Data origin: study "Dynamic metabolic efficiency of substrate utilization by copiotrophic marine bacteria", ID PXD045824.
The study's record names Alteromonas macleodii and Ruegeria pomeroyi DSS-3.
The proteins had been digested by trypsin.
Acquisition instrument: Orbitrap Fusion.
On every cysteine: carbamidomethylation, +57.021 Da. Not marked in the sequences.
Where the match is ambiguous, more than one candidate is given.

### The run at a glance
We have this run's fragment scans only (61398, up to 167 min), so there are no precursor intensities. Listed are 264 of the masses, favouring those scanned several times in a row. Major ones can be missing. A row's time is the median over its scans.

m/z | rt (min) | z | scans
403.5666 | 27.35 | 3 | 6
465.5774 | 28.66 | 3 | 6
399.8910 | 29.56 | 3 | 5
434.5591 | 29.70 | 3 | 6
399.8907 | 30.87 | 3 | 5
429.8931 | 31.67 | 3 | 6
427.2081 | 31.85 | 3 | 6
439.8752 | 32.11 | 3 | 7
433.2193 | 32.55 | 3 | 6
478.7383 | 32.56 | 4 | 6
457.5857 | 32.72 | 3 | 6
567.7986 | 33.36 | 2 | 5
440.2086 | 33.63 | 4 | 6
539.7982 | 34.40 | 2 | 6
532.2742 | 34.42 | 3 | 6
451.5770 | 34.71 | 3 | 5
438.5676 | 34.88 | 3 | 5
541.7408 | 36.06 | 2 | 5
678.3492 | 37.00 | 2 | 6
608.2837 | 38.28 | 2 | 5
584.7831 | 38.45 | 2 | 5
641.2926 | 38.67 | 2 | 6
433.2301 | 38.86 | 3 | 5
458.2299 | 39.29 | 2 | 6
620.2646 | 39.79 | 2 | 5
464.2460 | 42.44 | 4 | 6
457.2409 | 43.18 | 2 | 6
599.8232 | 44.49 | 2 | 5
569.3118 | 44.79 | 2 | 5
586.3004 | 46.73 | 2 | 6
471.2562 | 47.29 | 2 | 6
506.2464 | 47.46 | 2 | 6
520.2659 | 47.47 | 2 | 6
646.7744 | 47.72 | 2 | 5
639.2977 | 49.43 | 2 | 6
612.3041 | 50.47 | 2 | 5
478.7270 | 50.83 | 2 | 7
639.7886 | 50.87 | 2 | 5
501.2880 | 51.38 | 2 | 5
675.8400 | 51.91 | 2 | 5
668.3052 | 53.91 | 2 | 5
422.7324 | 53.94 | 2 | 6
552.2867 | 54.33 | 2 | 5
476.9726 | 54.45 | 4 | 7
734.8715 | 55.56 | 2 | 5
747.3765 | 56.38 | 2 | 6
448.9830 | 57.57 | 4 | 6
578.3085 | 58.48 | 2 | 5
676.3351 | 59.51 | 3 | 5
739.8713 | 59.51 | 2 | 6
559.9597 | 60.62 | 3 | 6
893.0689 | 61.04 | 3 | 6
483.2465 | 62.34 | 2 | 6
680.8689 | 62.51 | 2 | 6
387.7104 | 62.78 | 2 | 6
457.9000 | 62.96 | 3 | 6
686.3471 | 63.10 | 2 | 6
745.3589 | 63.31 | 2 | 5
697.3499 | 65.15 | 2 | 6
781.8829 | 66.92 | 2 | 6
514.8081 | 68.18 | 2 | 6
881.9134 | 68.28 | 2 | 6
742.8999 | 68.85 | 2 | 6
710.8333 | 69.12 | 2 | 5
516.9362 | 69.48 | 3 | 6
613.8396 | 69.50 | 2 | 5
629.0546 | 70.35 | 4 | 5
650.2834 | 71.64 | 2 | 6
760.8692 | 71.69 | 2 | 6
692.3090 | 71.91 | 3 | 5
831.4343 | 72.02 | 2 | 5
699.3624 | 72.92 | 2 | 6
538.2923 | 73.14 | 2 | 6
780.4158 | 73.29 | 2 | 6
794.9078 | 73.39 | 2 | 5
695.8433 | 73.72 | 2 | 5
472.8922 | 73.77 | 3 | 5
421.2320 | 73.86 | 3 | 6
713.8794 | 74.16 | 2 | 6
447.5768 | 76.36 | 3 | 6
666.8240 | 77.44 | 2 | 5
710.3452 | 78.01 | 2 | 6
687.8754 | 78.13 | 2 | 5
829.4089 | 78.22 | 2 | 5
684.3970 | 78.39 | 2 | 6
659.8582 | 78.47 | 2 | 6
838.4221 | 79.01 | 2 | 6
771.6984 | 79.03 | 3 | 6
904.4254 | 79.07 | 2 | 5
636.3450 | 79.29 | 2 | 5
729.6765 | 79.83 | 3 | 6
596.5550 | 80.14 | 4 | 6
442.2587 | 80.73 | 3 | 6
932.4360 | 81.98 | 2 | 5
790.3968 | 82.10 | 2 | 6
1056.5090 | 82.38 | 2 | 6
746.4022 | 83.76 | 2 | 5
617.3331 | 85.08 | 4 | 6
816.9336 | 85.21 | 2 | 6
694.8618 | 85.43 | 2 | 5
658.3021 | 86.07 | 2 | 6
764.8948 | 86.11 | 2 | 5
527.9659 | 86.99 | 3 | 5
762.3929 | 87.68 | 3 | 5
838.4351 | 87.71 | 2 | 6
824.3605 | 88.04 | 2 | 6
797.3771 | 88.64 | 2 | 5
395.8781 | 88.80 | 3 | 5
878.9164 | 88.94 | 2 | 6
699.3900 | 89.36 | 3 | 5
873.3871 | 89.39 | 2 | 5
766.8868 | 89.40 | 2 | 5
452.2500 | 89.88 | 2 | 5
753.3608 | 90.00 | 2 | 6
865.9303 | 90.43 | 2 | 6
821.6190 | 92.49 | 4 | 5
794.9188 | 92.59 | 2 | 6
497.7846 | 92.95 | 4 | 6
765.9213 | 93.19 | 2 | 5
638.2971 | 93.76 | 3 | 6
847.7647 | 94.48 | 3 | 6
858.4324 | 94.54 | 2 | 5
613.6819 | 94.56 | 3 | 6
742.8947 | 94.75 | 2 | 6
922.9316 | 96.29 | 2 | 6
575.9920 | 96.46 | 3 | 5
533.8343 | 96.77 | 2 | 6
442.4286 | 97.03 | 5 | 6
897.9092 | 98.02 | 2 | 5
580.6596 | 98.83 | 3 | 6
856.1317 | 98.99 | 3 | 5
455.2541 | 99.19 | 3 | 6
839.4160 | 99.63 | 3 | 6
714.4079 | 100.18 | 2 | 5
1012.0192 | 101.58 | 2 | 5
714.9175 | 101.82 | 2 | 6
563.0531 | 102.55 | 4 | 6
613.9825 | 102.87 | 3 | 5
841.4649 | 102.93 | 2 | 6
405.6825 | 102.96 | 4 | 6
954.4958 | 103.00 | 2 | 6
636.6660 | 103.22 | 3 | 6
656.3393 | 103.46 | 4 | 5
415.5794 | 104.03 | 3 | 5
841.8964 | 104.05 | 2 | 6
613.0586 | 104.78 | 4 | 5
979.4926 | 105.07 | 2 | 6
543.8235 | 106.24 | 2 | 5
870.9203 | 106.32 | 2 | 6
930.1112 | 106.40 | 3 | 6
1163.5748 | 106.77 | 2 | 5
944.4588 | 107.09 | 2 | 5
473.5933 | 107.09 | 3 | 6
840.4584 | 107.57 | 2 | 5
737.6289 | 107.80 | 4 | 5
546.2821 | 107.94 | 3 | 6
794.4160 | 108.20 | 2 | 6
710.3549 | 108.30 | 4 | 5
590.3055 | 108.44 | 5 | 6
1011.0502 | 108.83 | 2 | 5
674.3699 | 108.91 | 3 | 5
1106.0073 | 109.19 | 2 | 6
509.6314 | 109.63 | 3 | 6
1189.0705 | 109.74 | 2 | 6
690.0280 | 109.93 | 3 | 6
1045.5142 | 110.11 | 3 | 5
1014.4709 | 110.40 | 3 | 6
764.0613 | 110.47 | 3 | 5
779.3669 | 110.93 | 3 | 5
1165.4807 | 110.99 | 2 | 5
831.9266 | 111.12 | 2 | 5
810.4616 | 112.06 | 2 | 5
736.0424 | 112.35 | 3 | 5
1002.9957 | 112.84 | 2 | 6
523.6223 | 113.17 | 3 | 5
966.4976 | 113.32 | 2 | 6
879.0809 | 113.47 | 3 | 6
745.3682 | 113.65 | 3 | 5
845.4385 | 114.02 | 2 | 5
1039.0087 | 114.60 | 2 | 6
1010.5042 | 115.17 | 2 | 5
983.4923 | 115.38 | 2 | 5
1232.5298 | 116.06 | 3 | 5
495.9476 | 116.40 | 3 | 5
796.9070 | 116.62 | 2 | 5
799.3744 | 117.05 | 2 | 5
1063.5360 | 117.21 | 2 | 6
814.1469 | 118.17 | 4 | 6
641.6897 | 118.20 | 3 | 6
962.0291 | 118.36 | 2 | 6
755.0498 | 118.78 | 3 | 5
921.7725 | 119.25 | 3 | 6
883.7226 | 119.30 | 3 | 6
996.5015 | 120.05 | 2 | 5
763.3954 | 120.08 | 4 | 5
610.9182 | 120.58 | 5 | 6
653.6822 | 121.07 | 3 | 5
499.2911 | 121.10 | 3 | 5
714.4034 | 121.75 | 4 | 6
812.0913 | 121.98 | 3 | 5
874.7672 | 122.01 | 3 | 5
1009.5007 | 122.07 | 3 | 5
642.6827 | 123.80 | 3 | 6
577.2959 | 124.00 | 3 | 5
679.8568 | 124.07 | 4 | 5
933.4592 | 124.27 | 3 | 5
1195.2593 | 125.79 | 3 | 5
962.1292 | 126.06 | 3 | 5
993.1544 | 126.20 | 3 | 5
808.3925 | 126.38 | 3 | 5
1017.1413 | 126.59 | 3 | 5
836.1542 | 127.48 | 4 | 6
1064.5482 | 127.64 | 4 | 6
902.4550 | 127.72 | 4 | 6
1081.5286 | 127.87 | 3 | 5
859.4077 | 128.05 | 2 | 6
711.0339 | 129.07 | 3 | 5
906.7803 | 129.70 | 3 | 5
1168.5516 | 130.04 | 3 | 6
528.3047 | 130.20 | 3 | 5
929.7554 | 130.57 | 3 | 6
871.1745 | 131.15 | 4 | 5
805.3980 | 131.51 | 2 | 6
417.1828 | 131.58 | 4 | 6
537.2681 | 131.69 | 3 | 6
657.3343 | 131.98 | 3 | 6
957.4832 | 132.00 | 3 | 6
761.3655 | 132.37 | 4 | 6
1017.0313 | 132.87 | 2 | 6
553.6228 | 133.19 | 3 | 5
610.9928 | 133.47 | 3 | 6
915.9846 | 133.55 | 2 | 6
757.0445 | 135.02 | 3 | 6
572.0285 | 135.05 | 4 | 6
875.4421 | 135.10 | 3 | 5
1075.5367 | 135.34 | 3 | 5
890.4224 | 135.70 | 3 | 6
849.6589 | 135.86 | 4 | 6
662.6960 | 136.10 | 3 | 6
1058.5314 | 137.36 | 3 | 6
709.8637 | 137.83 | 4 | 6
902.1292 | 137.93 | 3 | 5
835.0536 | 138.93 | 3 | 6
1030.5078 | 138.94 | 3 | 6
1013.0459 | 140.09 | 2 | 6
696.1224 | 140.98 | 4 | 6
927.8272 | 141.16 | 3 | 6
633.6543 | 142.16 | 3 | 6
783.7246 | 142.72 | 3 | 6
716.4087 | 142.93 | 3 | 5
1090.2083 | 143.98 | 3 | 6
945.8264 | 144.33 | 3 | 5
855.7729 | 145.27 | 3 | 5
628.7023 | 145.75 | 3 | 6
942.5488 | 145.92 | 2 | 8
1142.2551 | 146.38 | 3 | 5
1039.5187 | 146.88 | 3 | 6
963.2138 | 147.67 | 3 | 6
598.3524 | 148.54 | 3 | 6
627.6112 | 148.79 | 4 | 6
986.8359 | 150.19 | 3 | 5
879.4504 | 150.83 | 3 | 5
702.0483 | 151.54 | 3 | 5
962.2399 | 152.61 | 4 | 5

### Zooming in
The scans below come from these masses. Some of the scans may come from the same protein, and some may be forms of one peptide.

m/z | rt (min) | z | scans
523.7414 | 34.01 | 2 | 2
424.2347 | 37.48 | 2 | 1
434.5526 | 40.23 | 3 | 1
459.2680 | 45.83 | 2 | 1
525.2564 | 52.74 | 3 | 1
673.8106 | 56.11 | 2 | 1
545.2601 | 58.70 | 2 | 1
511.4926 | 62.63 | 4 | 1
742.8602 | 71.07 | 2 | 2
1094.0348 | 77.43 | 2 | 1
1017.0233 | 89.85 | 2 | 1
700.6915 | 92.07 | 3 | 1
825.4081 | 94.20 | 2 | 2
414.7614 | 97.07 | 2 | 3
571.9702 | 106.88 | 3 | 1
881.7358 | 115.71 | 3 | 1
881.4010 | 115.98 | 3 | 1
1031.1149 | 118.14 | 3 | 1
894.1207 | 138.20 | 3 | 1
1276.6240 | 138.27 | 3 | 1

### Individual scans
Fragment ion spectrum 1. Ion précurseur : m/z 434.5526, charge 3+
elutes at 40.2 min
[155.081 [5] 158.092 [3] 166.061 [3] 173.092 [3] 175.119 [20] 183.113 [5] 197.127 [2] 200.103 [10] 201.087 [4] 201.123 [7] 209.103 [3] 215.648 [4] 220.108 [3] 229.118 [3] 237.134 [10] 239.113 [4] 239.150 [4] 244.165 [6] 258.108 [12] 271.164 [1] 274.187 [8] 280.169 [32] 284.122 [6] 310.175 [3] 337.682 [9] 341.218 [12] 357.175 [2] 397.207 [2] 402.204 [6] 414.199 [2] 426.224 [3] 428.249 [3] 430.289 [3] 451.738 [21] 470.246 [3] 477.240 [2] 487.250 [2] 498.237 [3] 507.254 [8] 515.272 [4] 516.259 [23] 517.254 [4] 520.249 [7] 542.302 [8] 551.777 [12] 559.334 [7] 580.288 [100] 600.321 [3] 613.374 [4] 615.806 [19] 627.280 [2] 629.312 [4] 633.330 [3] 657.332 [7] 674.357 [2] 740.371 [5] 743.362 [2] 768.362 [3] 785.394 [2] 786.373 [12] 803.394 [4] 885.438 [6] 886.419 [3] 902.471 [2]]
Marked peaks: 175.119: y1+; 274.187: y2+; 430.289: y3+; 215.648: y3++; 559.334: y4+; 280.169: y4++; 674.357: y5+; 337.682: y5++; 803.394: y6+; 402.204: y6++; 902.471: y7+; 451.738: y7++; 516.259: y8++; 551.777: y9++; 580.288: y10++; 615.806: y11++; 200.103: b3+; 158.092: y1-NH3+; 542.302: y4-NH3+; 271.164: y4-H2O++; 657.332: y5-NH3+; 785.394: y6-H2O+; 786.373: y6-NH3+; 885.438: y7-NH3+; 507.254: y8-H2O++; 173.092: AE-CO internal; 201.087: AE internal; 201.123: EV-CO internal; 229.118: EV internal; 258.108: GAE internal; 357.175: GAEV internal
Top hit: AAGAEVEDERVR (confidence 99%)

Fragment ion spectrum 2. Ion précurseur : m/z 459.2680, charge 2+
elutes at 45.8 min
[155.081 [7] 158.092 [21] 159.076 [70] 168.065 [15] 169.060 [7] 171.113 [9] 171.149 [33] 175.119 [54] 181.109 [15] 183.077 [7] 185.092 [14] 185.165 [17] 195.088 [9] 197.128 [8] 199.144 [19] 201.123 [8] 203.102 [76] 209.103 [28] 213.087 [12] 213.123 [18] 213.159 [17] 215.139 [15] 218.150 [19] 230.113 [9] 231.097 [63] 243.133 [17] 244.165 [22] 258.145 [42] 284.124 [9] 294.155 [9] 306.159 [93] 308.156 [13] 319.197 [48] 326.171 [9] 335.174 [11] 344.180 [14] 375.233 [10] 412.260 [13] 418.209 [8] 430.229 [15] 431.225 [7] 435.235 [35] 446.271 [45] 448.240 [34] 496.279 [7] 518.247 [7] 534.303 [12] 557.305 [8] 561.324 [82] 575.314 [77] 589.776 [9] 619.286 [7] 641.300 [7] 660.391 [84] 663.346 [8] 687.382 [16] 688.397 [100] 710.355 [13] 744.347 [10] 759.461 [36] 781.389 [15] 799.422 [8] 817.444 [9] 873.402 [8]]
Marked peaks: 218.150: y2+; 319.197: y3+; 448.240: y4+; 561.324: y5+; 660.391: y6+; 759.461: y7+; 159.076: b2+; 258.145: b3+; 201.123: y2-NH3+; 430.229: y4-H2O+
Top hit: SAVVIETAK (confidence 99%)
Another precursor seems to contribute: TEIEATVR, 2+, precursor 459.75. Ions: 175.119: y1+; 231.097: b2+; 344.180: b3+; 375.233: y3+; 446.271: y4+; 575.314: y5+; 688.397: y6+; 817.444: y7+

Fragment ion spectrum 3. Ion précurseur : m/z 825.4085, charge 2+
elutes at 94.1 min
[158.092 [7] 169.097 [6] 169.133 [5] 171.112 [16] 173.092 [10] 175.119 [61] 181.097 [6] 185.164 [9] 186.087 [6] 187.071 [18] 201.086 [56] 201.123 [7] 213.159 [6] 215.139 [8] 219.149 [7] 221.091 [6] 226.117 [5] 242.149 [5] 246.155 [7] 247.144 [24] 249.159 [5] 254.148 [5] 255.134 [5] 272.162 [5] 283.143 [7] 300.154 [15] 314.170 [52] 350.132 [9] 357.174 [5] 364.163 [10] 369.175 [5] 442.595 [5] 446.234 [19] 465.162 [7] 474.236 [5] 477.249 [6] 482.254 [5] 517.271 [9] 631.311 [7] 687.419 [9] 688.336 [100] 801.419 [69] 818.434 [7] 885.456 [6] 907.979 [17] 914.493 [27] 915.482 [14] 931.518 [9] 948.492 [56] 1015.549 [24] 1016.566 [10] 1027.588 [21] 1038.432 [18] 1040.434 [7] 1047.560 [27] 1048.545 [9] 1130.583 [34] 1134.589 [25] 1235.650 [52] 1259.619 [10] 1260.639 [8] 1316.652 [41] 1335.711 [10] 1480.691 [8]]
Marked peaks: 175.119: y1+; 446.234: y4+; 517.271: y5+; 631.311: y6+; 688.336: y7+; 801.419: y8+; 1015.549: y10+; 1130.583: y11+; 1259.619: y12+; 1316.652: y13+; 171.112: b2+; 158.092: y1-NH3+; 350.132: YGE internal; 465.162: YGED internal
Top hit: GLYGEDTLLGNAGVDR (confidence 99%)

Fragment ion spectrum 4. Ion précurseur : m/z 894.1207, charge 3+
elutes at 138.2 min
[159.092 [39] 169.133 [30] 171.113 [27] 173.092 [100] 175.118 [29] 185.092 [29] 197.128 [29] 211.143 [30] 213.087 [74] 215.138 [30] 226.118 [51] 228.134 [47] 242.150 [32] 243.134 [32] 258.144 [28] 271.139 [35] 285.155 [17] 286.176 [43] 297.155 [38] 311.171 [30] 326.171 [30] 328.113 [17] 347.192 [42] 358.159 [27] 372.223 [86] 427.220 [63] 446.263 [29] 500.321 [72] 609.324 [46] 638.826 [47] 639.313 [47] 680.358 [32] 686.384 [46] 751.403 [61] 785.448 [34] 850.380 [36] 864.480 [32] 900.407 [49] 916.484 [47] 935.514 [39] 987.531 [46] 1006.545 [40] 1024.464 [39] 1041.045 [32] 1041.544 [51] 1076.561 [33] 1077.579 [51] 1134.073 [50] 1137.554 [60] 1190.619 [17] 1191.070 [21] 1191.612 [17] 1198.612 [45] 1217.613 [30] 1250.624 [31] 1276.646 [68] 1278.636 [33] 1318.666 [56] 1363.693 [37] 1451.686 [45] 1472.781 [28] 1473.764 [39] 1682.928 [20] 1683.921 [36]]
Marked peaks: 347.192: y3+; 446.263: y4+; 609.324: y5+; 680.358: y6+; 751.403: y7+; 864.480: y8+; 935.514: y9+; 1006.545: y10+; 1077.579: y11+; 1217.613: y23++; 850.380: b7+; 258.144: y2-H2O+
Top hit: LMDAYQQPTLDPDIAAALAAYVAEK via the M+2 peak (confidence 90%)

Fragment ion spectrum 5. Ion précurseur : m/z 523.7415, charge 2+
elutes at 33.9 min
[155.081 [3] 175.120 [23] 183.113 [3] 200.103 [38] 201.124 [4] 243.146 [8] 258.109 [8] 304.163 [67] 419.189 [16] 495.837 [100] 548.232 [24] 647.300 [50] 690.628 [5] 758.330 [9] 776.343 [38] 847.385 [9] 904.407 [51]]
Against scan 1, the neutral mass is about 255.17 Da lighter. The peaks in common include that scan's b3+ and y1+. Shifted by that mass: scan 1's y4+ to 304.163 (y2+ here), y5+ to 419.189 (y3+ here), y6+ to 548.232 (y4+ here), y7+ to 647.300 (y5+ here).
Marked peaks: 175.120: y1+; 304.163: y2+; 419.189: y3+; 548.232: y4+; 647.300: y5+; 776.343: y6+; 847.385: y7+; 904.407: y8+; 200.103: b3+; 758.330: y6-H2O+; 258.109: GAE internal
Top hit: AAGAEVEDER (confidence 99%)

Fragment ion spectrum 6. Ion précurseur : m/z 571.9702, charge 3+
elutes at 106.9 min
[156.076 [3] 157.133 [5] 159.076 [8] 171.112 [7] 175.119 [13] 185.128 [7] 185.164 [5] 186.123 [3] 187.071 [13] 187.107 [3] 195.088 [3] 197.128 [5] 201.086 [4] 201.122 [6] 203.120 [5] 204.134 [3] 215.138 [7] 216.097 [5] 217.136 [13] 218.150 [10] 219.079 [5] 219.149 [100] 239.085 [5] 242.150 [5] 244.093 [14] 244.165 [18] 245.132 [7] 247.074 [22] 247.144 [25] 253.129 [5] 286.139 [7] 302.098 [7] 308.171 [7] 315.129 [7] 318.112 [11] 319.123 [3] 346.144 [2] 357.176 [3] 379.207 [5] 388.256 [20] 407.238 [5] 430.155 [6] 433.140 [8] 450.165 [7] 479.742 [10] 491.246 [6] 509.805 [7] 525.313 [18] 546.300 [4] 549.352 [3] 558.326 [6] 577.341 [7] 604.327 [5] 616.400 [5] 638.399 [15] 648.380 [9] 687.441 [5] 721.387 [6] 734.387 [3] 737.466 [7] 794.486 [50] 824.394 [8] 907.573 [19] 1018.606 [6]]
Marked peaks: 218.150: y2+; 388.256: y4+; 525.313: y5+; 638.399: y6+; 737.466: y7+; 794.486: y8+; 907.573: y9+; 734.387: y14++; 247.144: b2+; 201.122: y2-NH3+; 1018.606: y10-NH3+; 509.805: y10-NH3++; 219.149: a2+; 157.133: LA-CO internal; 159.076: DA-CO internal; 171.112: LG internal; 185.128: LA internal; 187.071: DA internal; 195.088: HG internal; 216.097: DQ-CO internal; 219.079: MD-CO internal; 242.150: QL internal; 244.093: DQ internal; 247.074: MD internal; 302.098: DAD internal; 308.171: LHG internal; 315.129: ADQ internal; 318.112: MDA internal; 346.144: VMD internal; 357.176: DQL internal; 379.207: HGLA internal; 407.238: GVLH internal; 430.155: DADQ internal; 433.140: MDAD internal
Top hit: FVMDADQLGVLHGLAK (confidence 99%)

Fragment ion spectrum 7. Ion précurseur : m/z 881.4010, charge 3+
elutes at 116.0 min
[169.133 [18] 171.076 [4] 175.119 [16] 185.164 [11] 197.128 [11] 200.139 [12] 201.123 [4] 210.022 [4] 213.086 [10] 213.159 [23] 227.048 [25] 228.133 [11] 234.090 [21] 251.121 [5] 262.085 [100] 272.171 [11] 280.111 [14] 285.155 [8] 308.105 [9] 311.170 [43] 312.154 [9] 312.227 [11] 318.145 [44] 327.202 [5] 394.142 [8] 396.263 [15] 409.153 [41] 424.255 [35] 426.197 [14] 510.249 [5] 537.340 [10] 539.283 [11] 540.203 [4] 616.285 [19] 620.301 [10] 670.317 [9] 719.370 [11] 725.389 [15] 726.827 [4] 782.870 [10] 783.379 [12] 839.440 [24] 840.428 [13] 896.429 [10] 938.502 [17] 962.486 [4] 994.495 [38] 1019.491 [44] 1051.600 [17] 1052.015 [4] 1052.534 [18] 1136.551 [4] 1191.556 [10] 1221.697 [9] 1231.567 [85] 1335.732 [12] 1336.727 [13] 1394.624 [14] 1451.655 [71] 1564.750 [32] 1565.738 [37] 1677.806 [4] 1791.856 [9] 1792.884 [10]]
Marked peaks: 175.119: y1+; 620.301: y5+; 719.370: y6+; 1019.491: y8+; 510.249: y8++; 1231.567: y10+; 616.285: y10++; 1394.624: y11+; 1451.655: y12+; 1564.750: y13+; 782.870: y13++; 1677.806: y14+; 1791.856: y15+; 896.429: y15++; 994.495: y17++; 1052.015: y18++; 262.085: b2+; 409.153: b3+; 540.203: b4+; 1191.556: b10+; 234.090: a2+; 169.133: PV-CO internal; 197.128: PV internal; 200.139: NI-CO internal; 213.086: DP internal; 228.133: NI internal; 280.111: CF-CO internal; 308.105: CF internal; 311.170: PVN internal; 312.154: DPV internal; 318.145: GYP internal; 327.202: VNI internal; 394.142: FMD internal; 424.255: PVNI internal; 426.197: DPVN internal; 537.340: PVNII internal; 783.379: y13++ isotope
Top hit: TCFMDPVNIIGYPDHYVQSTER (confidence 99%)
Another precursor seems to contribute: VIVLNGLLVNPAGEVPR, 2+, precursor 880.53. Ions: 213.159: b2+; 272.171: y2+; 312.227: b3+; 725.389: y7+; 839.440: y8+; 938.502: y9+; 1221.697: y12+; 1335.732: y13+

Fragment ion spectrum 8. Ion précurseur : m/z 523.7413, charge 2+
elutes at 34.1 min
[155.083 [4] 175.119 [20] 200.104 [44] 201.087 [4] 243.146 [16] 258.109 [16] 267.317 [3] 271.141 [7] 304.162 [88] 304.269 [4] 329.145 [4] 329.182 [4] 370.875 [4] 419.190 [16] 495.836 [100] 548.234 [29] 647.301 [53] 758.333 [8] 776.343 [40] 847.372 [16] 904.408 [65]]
The same precursor as scan 5 and at about the same time. Shared peaks include that scan's b3+, y1+, y2+, y3+, y4+, y5+, y6+ and y8+.
Marked peaks: 175.119: y1+; 304.162: y2+; 419.190: y3+; 548.234: y4+; 647.301: y5+; 776.343: y6+; 904.408: y8+; 200.104: b3+; 271.141: b4+; 758.333: y6-H2O+; 243.146: a4+; 201.087: AE internal; 258.109: GAE internal; 329.145: AGAE internal
Top hit: AAGAEVEDER (confidence 99%)

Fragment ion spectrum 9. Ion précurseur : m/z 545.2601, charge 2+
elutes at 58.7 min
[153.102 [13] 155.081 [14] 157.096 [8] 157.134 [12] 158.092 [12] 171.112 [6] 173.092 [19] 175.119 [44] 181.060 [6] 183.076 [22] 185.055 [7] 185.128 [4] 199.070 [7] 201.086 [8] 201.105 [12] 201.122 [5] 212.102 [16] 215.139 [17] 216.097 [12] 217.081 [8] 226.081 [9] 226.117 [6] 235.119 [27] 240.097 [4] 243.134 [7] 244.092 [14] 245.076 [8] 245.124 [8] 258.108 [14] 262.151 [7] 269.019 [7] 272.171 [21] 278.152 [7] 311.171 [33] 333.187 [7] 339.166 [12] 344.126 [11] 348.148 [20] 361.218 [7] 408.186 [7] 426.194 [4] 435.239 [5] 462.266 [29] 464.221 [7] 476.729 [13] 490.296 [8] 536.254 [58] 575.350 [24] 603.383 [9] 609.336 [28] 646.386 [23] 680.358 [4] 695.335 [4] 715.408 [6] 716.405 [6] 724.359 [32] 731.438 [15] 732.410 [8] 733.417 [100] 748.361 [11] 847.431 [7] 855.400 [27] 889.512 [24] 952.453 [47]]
Marked peaks: 175.119: y1+; 333.187: y3+; 609.336: y5+; 724.359: y6+; 855.400: y7+; 952.453: y8+; 476.729: y8++; 235.119: b2+; 158.092: y1-NH3+; 348.148: b3-H2O+; 536.254: precursor-H2O++; 344.126: PMD internal
Top hit: HPMDYLSAR (confidence 98%)

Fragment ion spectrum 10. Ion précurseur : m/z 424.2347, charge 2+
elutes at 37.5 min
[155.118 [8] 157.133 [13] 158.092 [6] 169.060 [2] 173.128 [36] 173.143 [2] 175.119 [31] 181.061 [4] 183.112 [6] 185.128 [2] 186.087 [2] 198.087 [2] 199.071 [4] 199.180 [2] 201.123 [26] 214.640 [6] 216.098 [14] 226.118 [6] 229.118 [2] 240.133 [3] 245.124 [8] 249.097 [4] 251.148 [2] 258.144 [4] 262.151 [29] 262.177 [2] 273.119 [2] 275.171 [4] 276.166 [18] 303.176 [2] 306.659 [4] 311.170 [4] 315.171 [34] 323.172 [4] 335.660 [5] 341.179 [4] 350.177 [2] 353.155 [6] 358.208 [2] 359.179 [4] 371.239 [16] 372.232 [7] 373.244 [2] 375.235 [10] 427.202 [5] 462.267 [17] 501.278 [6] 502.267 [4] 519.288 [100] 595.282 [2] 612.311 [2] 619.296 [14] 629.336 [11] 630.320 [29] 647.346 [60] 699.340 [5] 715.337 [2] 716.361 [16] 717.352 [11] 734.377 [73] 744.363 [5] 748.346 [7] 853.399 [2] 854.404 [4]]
Marked peaks: 175.119: y1+; 262.151: y2+; 375.235: y3+; 462.267: y4+; 519.288: y5+; 647.346: y6+; 734.377: y7+; 201.123: b2+; 158.092: y1-NH3+; 245.124: y2-NH3+; 358.208: y3-NH3+; 501.278: y5-H2O+; 502.267: y5-NH3+; 629.336: y6-H2O+; 630.320: y6-NH3+; 315.171: y6-H2O++; 716.361: y7-H2O+; 717.352: y7-NH3+; 359.179: y7-NH3++; 183.112: b2-H2O+; 311.170: b3-H2O+; 173.128: a2+; 186.087: QG internal; 198.087: SQ-H2O internal; 216.098: SQ internal; 240.133: GSL-H2O internal; 258.144: GSL internal; 273.119: SQG internal
Top hit: LSQGSLSR (confidence 99%)

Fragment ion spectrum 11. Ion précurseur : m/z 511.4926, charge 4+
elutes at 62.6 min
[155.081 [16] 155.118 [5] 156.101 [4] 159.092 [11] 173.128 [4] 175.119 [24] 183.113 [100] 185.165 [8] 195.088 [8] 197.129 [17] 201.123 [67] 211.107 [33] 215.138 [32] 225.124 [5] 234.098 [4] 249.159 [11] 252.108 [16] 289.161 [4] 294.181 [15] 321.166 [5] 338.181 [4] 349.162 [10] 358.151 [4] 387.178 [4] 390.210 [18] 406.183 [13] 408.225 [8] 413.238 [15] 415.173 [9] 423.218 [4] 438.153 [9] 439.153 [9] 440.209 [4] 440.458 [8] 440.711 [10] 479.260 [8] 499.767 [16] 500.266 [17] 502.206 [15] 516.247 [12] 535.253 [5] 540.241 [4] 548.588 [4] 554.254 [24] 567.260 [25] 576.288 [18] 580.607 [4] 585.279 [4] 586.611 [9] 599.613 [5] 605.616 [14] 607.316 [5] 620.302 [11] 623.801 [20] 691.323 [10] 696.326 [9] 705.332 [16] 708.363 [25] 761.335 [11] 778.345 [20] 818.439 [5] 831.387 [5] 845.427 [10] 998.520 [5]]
Marked peaks: 294.181: y2+; 408.225: y3+; 479.260: y4+; 607.316: y5+; 708.363: y6+; 845.427: y7+; 423.218: y7++; 567.260: y10++; 623.801: y11++; 705.332: y12++; 516.247: y13+++; 535.253: y14+++; 554.254: y15+++; 586.611: y16+++; 605.616: y17+++; 440.209: b5+; 390.210: y3-H2O+; 696.326: y12-H2O++; 211.107: b2-H2O+; 201.123: a2+; 252.108: GGH internal; 349.162: PGGH internal; 358.151: GHY internal; 415.173: GGHY internal
Top hit: EVGPGGHYLGCAHTQANFK (confidence 99%)

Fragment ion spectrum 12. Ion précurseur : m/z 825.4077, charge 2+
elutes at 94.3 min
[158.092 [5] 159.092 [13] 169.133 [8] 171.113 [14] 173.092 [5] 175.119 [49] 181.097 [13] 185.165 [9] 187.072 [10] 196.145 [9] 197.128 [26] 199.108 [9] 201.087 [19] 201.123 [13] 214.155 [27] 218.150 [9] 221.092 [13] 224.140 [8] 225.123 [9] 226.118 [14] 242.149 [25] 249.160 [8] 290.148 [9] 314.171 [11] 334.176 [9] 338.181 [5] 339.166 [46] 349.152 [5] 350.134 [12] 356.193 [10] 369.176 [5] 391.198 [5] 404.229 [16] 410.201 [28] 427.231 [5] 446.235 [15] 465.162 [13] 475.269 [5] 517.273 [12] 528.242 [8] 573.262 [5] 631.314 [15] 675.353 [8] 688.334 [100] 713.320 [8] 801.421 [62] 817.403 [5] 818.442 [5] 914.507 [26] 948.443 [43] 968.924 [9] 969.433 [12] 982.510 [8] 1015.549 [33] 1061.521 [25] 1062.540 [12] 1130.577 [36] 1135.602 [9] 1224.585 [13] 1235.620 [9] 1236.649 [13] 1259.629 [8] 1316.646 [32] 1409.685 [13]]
The same precursor as scan 3 and at about the same time. Shared peaks include scan 3's y5+, y6+, y7+, y8+, y10+, y11+, y12+ and y13+.
Marked peaks: 175.119: y1+; 290.148: y2+; 446.235: y4+; 517.273: y5+; 631.314: y6+; 688.334: y7+; 801.421: y8+; 914.507: y9+; 1015.549: y10+; 1130.577: y11+; 1259.629: y12+; 1316.646: y13+; 171.113: b2+; 334.176: b3+; 391.198: b4+; 158.092: y1-NH3+; 187.072: GE internal; 221.092: YG internal; 350.134: YGE internal; 465.162: YGED internal
Top hit: GLYGEDTLLGNAGVDR (confidence 99%)
Another precursor seems to contribute: QLNAYLGTDEAAWAK, 2+, precursor 825.91. Ions: 218.150: y2+; 242.149: b2+; 356.193: b3+; 404.229: y3+; 427.231: b4+; 475.269: y4+; 948.443: y9+; 1061.521: y10+; 1224.585: y11+

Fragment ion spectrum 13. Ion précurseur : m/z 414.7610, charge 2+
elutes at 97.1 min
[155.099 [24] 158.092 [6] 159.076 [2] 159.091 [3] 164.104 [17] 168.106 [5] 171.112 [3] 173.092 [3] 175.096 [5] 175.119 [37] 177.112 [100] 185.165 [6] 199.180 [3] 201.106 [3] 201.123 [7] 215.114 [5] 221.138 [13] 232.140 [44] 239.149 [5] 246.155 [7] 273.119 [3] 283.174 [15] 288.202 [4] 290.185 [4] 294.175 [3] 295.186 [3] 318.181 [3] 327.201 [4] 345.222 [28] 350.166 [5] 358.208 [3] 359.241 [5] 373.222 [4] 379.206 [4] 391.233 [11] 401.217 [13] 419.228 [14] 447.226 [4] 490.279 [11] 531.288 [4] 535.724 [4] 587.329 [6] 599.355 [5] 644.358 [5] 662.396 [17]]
Marked peaks: no assignments
Top hit: not identified

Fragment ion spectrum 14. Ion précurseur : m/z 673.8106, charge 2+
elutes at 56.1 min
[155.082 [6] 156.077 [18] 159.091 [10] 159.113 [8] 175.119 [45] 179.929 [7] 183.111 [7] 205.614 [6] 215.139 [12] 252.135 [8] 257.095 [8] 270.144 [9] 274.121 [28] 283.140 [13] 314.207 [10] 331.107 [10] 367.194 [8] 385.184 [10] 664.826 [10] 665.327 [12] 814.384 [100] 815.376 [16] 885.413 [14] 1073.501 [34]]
Marked peaks: 156.077: y1+; 385.184: y3+; 814.384: y7+; 885.413: y8+; 1073.501: y10+; 274.121: b2+; 815.376: b8+; 155.082: PG internal; 252.135: TAP-H2O internal; 270.144: TAP internal; 283.140: PGQ internal
Top hit: LCSTAPGQFTQH (confidence 99%)

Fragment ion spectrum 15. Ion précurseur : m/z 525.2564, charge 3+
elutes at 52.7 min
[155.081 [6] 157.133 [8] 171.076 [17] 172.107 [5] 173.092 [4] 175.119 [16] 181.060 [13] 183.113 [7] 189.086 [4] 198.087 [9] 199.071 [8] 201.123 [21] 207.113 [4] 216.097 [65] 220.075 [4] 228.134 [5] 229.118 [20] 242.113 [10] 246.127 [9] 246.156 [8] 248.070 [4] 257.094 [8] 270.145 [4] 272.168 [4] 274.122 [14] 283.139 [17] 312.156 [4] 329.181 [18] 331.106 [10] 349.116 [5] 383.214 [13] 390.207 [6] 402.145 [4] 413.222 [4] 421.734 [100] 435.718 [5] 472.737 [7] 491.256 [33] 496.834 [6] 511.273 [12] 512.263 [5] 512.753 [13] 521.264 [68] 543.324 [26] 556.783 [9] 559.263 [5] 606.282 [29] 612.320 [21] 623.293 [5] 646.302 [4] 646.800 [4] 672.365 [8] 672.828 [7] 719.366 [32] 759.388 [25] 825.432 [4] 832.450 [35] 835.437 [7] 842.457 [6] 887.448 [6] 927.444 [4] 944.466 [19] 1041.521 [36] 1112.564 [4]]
Against scan 14, the neutral mass is about 227.14 Da heavier. Recurring here: that scan's b2+. Moved by the same mass: that scan's y1+ to 383.214 (y3+ here), y3+ to 612.320 (y5+ here), y7+ to 1041.521 (y9+ here), y8+ to 1112.564 (y10+ here).
Marked peaks: 175.119: y1+; 246.156: y2+; 383.214: y3+; 511.273: y4+; 612.320: y5+; 759.388: y6+; 887.448: y7+; 944.466: y8+; 472.737: y8++; 1041.521: y9+; 521.264: y9++; 1112.564: y10+; 556.783: y10++; 274.122: b2+; 435.718: y7-NH3++; 927.444: y8-NH3+; 512.263: y9-H2O++; 512.753: y9-NH3++; 246.127: a2+; 270.145: TAP internal; 283.139: PGQ internal; 331.106: CST-H2O internal; 349.116: CST internal
Top hit: LCSTAPGQFTQHAR (confidence 99%)
Another precursor seems to contribute: SQLLDTGTGR, 2+, precursor 524.27. Ions: 216.097: b2+; 329.181: b3+; 390.207: y4+; 491.256: y5+; 606.282: y6+; 719.366: y7+; 832.450: y8+

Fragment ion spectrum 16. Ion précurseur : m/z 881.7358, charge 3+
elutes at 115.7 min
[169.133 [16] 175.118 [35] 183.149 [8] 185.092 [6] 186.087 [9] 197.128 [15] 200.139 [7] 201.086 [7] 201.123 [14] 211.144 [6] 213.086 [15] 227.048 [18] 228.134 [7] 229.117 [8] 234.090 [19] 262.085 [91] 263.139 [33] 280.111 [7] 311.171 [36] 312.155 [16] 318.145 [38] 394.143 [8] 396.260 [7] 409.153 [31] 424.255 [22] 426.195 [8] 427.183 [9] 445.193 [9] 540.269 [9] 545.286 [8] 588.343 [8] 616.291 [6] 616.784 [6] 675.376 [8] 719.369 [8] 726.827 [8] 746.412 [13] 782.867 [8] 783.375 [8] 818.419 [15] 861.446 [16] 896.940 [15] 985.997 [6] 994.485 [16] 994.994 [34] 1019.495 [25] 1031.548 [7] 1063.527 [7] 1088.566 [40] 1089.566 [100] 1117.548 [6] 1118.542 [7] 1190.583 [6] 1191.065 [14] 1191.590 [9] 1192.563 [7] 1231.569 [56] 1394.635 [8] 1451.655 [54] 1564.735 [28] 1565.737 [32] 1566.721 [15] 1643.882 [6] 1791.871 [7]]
Marked peaks: 175.118: y1+; 719.369: y6+; 1019.495: y8+; 1231.569: y10+; 616.291: y10++; 1394.635: y11+; 1451.655: y12+; 1564.735: y13+; 782.867: y13++; 1791.871: y15+; 994.485: y17++; 1191.065: y20++; 262.085: b2+; 409.153: b3+; 985.997: y17-NH3++; 234.090: a2+; 311.171: PVN internal; 312.155: DPV internal; 318.145: GYP internal; 394.143: FMD internal; 424.255: PVNI internal; 426.195: DPVN internal; 783.375: y13++ isotope; 994.994: y17++ isotope; 1565.737: y13+ isotope
Top hit: TCFMDPVNIIGYPDHYVQSTER via the M+1 peak (confidence 95%)

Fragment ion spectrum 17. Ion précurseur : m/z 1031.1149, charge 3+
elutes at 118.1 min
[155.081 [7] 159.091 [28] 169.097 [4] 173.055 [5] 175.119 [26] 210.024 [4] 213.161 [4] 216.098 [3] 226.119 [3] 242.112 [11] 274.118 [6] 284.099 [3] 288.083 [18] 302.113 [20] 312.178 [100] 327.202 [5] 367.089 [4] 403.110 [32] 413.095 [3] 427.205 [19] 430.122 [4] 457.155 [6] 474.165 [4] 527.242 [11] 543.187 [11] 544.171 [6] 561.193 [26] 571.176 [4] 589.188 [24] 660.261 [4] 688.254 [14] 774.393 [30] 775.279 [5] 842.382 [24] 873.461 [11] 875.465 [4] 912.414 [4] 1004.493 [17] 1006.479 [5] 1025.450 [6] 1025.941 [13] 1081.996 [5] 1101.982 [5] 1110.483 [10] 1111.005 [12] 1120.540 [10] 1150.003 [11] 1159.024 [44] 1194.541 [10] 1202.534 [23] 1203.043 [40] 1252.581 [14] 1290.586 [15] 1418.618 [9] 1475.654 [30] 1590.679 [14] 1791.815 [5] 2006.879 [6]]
Marked peaks: 175.119: y1+; 312.178: y2+; 427.205: y3+; 774.393: y6+; 873.461: y7+; 1004.493: y8+; 1290.586: y11+; 1475.654: y14+; 1590.679: y15+; 1025.450: y20++; 1081.996: y21++; 1110.483: y22++; 1159.024: y23++; 1202.534: y24++; 173.055: b2+; 288.083: b3+; 403.110: b4+; 589.188: b5+; 688.254: b6+; 775.279: b7+; 1101.982: y22-NH3++; 1150.003: y23-H2O++; 571.176: b5-H2O+; 561.193: a5+; 660.261: a6+; 155.081: PG internal; 242.112: SPG internal; 274.118: DW-CO internal; 302.113: DW internal; 474.165: GDDW internal; 527.242: PGIGSD internal; 159.091: imm W; 1203.043: y24++ isotope
Top hit: DGDDWVSPGIGSDTVDGGAGNDMVSFIDHR (confidence 99%)

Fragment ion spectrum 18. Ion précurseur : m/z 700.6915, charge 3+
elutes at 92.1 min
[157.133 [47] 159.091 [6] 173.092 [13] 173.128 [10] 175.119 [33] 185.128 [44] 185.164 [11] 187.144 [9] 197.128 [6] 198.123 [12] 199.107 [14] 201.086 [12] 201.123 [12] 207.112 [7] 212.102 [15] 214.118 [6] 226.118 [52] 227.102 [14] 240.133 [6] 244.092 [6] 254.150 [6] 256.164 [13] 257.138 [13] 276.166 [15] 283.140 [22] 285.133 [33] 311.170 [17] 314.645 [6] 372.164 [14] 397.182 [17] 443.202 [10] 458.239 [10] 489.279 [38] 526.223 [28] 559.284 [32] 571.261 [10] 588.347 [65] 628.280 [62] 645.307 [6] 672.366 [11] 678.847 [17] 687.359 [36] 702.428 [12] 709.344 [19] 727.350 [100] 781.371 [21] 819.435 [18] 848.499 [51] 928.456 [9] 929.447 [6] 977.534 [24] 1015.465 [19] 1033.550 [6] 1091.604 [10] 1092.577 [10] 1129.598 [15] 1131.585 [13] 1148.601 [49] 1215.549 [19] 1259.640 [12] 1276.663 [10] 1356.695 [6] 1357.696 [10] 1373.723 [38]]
Marked peaks: 175.119: y1+; 276.166: y2+; 489.279: y4+; 588.347: y5+; 848.499: y7+; 977.534: y8+; 1148.601: y10+; 1276.663: y11+; 1373.723: y12+; 687.359: y12++; 285.133: b2+; 372.164: b3+; 443.202: b4+; 571.261: b5+; 628.280: b6+; 314.645: b6++; 727.350: b7+; 1131.585: y10-NH3+; 1259.640: y11-NH3+; 1356.695: y12-NH3+; 678.847: y12-NH3++; 709.344: b7-H2O+; 257.138: a2+; 173.128: VT-CO internal; 197.128: VP internal; 198.123: PQ-CO internal; 201.123: VT internal; 214.118: VN internal; 226.118: PQ internal; 244.092: NE internal; 254.150: GVP internal; 283.140: PQG internal; 397.182: PQGN internal; 526.223: PQGNE internal
Top hit: HFSAQGVPQGNEFIVNVTR (confidence 99%)
Another precursor seems to contribute: ATVPNVFIPETGR, 2+, precursor 700.88. Ions: 173.092: b2+; 559.284: y5+; 672.366: y6+; 819.435: y7+; 1129.598: y10+

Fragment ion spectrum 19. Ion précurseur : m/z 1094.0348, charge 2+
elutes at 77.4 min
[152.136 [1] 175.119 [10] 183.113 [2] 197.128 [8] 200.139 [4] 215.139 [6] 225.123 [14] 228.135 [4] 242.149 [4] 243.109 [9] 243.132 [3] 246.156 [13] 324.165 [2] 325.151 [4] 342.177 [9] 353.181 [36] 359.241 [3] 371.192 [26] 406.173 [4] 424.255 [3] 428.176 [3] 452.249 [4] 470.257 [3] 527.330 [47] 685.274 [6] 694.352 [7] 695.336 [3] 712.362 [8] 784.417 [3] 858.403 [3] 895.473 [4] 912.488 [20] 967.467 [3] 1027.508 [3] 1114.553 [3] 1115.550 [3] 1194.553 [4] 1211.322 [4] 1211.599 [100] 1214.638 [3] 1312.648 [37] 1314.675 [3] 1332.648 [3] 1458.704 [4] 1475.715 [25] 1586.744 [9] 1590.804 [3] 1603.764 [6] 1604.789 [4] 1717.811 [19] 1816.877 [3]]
Marked peaks: 175.119: y1+; 246.156: y2+; 359.241: y3+; 527.330: y5+; 912.488: y8+; 1027.508: y9+; 1114.553: y10+; 1211.599: y11+; 1312.648: y12+; 1475.715: y13+; 1603.764: y14+; 1717.811: y15+; 1816.877: y16+; 243.132: b2+; 371.192: b3+; 470.257: b4+; 712.362: b6+; 895.473: y8-NH3+; 1586.744: y14-NH3+; 225.123: b2-H2O+; 353.181: b3-H2O+; 452.249: b4-H2O+; 694.352: b6-H2O+; 695.336: b6-NH3+; 858.403: b7-NH3+; 215.139: a2+; 200.139: QV-CO internal; 228.135: QV internal; 242.149: IQ internal; 243.109: NQ internal; 342.177: QVN internal; 406.173: NQY internal; 428.176: PSDQ internal; 685.274: PSDQQE internal; 1115.550: y10+ isotope
Top hit: EIQVNQYTPSDQQEPAIAR (confidence 99%)

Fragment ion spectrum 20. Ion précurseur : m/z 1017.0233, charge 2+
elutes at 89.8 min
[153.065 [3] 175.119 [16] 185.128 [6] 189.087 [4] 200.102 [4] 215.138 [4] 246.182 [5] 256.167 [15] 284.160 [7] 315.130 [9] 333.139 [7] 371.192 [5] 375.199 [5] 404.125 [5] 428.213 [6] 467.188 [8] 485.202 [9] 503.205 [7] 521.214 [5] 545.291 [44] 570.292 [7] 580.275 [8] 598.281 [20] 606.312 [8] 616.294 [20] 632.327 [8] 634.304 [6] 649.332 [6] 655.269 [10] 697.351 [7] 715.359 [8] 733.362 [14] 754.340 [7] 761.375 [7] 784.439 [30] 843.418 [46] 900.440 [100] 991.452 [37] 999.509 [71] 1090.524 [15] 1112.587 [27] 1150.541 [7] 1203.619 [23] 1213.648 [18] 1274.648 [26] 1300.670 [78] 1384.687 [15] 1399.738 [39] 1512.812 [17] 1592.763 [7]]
Marked peaks: 246.182: y2+; 545.291: y5+; 632.327: y6+; 843.418: y8+; 900.440: y9+; 999.509: y10+; 1112.587: y11+; 1213.648: y12+; 1300.670: y13+; 1399.738: y14+; 1512.812: y15+; 189.087: b2+; 333.139: b4+; 521.214: b6+; 634.304: b7+; 733.362: b8+; 315.130: b4-H2O+; 503.205: b6-H2O+; 616.294: b7-H2O+; 715.359: b8-H2O+; 1384.687: b15-NH3+; 215.138: TL internal
Top hit: STGSSTLVSTIVGPNSPSDVK (confidence 99%)
Another precursor seems to contribute: ALAAGCDVALVCNQTLAER, 2+, precursor 1016.50. Ions: 175.119: y1+; 185.128: b2+; 256.167: b3+; 375.199: y3+; 1090.524: y9+; 1203.619: y10+; 1274.648: y11+

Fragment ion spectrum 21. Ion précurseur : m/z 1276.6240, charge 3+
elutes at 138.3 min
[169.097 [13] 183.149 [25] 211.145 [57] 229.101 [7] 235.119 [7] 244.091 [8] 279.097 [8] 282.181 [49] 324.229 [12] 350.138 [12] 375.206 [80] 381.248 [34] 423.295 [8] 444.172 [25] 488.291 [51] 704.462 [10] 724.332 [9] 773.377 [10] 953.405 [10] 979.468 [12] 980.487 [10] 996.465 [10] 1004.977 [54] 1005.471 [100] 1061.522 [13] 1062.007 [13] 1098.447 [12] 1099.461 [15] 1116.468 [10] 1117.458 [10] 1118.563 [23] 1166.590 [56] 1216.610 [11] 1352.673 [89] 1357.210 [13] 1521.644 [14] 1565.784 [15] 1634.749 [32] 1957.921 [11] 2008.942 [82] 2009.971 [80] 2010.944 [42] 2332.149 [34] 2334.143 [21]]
Marked peaks: 375.206: y3+; 488.291: y4+; 1005.471: y8+; 1118.563: y9+; 1352.673: y11+; 1565.784: y14+; 2008.942: y19+; 1004.977: y19++; 1061.522: y20++; 2332.149: y22+; 1166.590: y22++; 279.097: b2+; 350.138: b3+; 724.332: b7+; 953.405: b10+; 1116.468: b11+; 2334.143: b24+; 996.465: y19-NH3++; 1098.447: b11-H2O+; 169.097: PA internal; 183.149: PL-CO internal; 211.145: PL internal; 229.101: PM internal; 235.119: PH internal; 282.181: PAI internal; 324.229: PLL internal; 381.248: PAIV internal; 423.295: IVPL internal; 444.172: PSGSD internal
Top hit: YDAGLGFGGDYPAIVPLLPSGSDAAAPHLTWDDLPMK (confidence 90%)

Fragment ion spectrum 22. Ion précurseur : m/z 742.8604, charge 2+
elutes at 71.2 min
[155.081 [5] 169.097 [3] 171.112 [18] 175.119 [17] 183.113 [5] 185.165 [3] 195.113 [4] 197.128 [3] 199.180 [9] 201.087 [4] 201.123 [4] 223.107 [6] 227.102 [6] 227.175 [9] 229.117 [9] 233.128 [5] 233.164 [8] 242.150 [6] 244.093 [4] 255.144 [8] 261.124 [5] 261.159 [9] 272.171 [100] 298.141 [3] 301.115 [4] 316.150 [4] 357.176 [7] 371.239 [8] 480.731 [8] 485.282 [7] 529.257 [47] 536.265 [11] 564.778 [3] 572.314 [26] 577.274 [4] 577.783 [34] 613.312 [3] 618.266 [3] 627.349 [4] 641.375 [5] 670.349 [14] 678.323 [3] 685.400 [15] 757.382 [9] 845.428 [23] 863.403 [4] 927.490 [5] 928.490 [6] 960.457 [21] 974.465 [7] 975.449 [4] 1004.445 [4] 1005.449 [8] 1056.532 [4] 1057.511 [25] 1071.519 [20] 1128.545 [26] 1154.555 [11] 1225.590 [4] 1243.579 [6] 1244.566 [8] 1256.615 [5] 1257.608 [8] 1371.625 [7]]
Marked peaks: 175.119: y1+; 272.171: y2+; 371.239: y3+; 485.282: y4+; 572.314: y5+; 685.400: y6+; 845.428: y7+; 974.465: y8+; 1071.519: y9+; 536.265: y9++; 1128.545: y10+; 564.778: y10++; 1243.579: y11+; 1371.625: y13+; 171.112: b2+; 242.150: b3+; 357.176: b4+; 255.144: y2-NH3+; 155.081: GP internal; 183.113: LS-H2O internal; 197.128: VP internal; 201.123: LS internal; 227.102: PE internal; 244.093: GAD internal; 301.115: GADG internal
Top hit: IGADGPECLSNVPR (confidence 99%)
Another precursor seems to contribute: IIAEEGLSPPEATR, 2+, precursor 741.89. Ions: 227.175: b2+; 670.349: y6+; 757.382: y7+; 927.490: y9+; 1056.532: y10+; 1256.615: y12+

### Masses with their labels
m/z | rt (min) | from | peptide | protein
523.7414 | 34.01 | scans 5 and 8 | AAGAEVEDER | Methyltransferase (Q5LRL7)
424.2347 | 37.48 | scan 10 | LSQGSLSR | Type I secretion target repeat protein (Q5LXE6)
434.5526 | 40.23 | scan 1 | AAGAEVEDERVR | Methyltransferase (Q5LRL7)
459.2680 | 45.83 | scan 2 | SAVVIETAK | Methyltransferase (Q5LRL7)
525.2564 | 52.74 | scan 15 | LCSTAPGQFTQHAR | Methyltransferase (Q5LRL7)
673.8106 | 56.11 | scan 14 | LCSTAPGQFTQH | Methyltransferase (Q5LRL7)
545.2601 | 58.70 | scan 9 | HPMDYLSAR | doeA
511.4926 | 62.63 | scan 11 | EVGPGGHYLGCAHTQANFK | Methyltransferase (Q5LRL7)
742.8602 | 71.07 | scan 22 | IGADGPECLSNVPR | doeA
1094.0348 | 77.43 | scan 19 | EIQVNQYTPSDQQEPAIAR | Type I secretion target repeat protein (Q5LXE6)
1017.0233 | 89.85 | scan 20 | STGSSTLVSTIVGPNSPSDVK | Type I secretion target repeat protein (Q5LXE6)
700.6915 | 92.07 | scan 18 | HFSAQGVPQGNEFIVNVTR | Type I secretion target repeat protein (Q5LXE6)
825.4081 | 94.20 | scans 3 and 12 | GLYGEDTLLGNAGVDR | Type I secretion target repeat protein (Q5LXE6)
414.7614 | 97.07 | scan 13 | unknown | -
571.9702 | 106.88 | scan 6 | FVMDADQLGVLHGLAK | Methyltransferase (Q5LRL7)
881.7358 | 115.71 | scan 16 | TCFMDPVNIIGYPDHYVQSTER via the M+1 peak | doeA
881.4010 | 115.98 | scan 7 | TCFMDPVNIIGYPDHYVQSTER | doeA
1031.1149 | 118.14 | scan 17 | DGDDWVSPGIGSDTVDGGAGNDMVSFIDHR | Type I secretion target repeat protein (Q5LXE6)
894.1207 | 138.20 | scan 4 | LMDAYQQPTLDPDIAAALAAYVAEK via the M+2 peak | Methyltransferase (Q5LRL7)
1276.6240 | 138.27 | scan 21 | YDAGLGFGGDYPAIVPLLPSGSDAAAPHLTWDDLPMK | doeA

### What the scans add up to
- Scans 1, 2, 4, 5, 6, 8, 11, 14 and 15: 8 peptides of Methyltransferase (SPO2108, Q5LRL7). These scans cover residues 23-31, 78-89, 98-111, 396-411, 427-445 and 481-505 of its 514 residues.
- Scans 3, 10, 12, 17, 18, 19 and 20: 6 peptides of Type I secretion target repeat protein (SPO0362, Q5LXE6). These scans cover residues 55-75, 222-240, 266-284, 332-339, 403-432 and 637-652 of its 719 residues.
- Scans 7, 9, 16, 21 and 22: 4 peptides of Ectoine hydrolase (doeA, Q5LUB4). These scans cover residues 80-110, 207-243 and 376-389 of its 395 residues.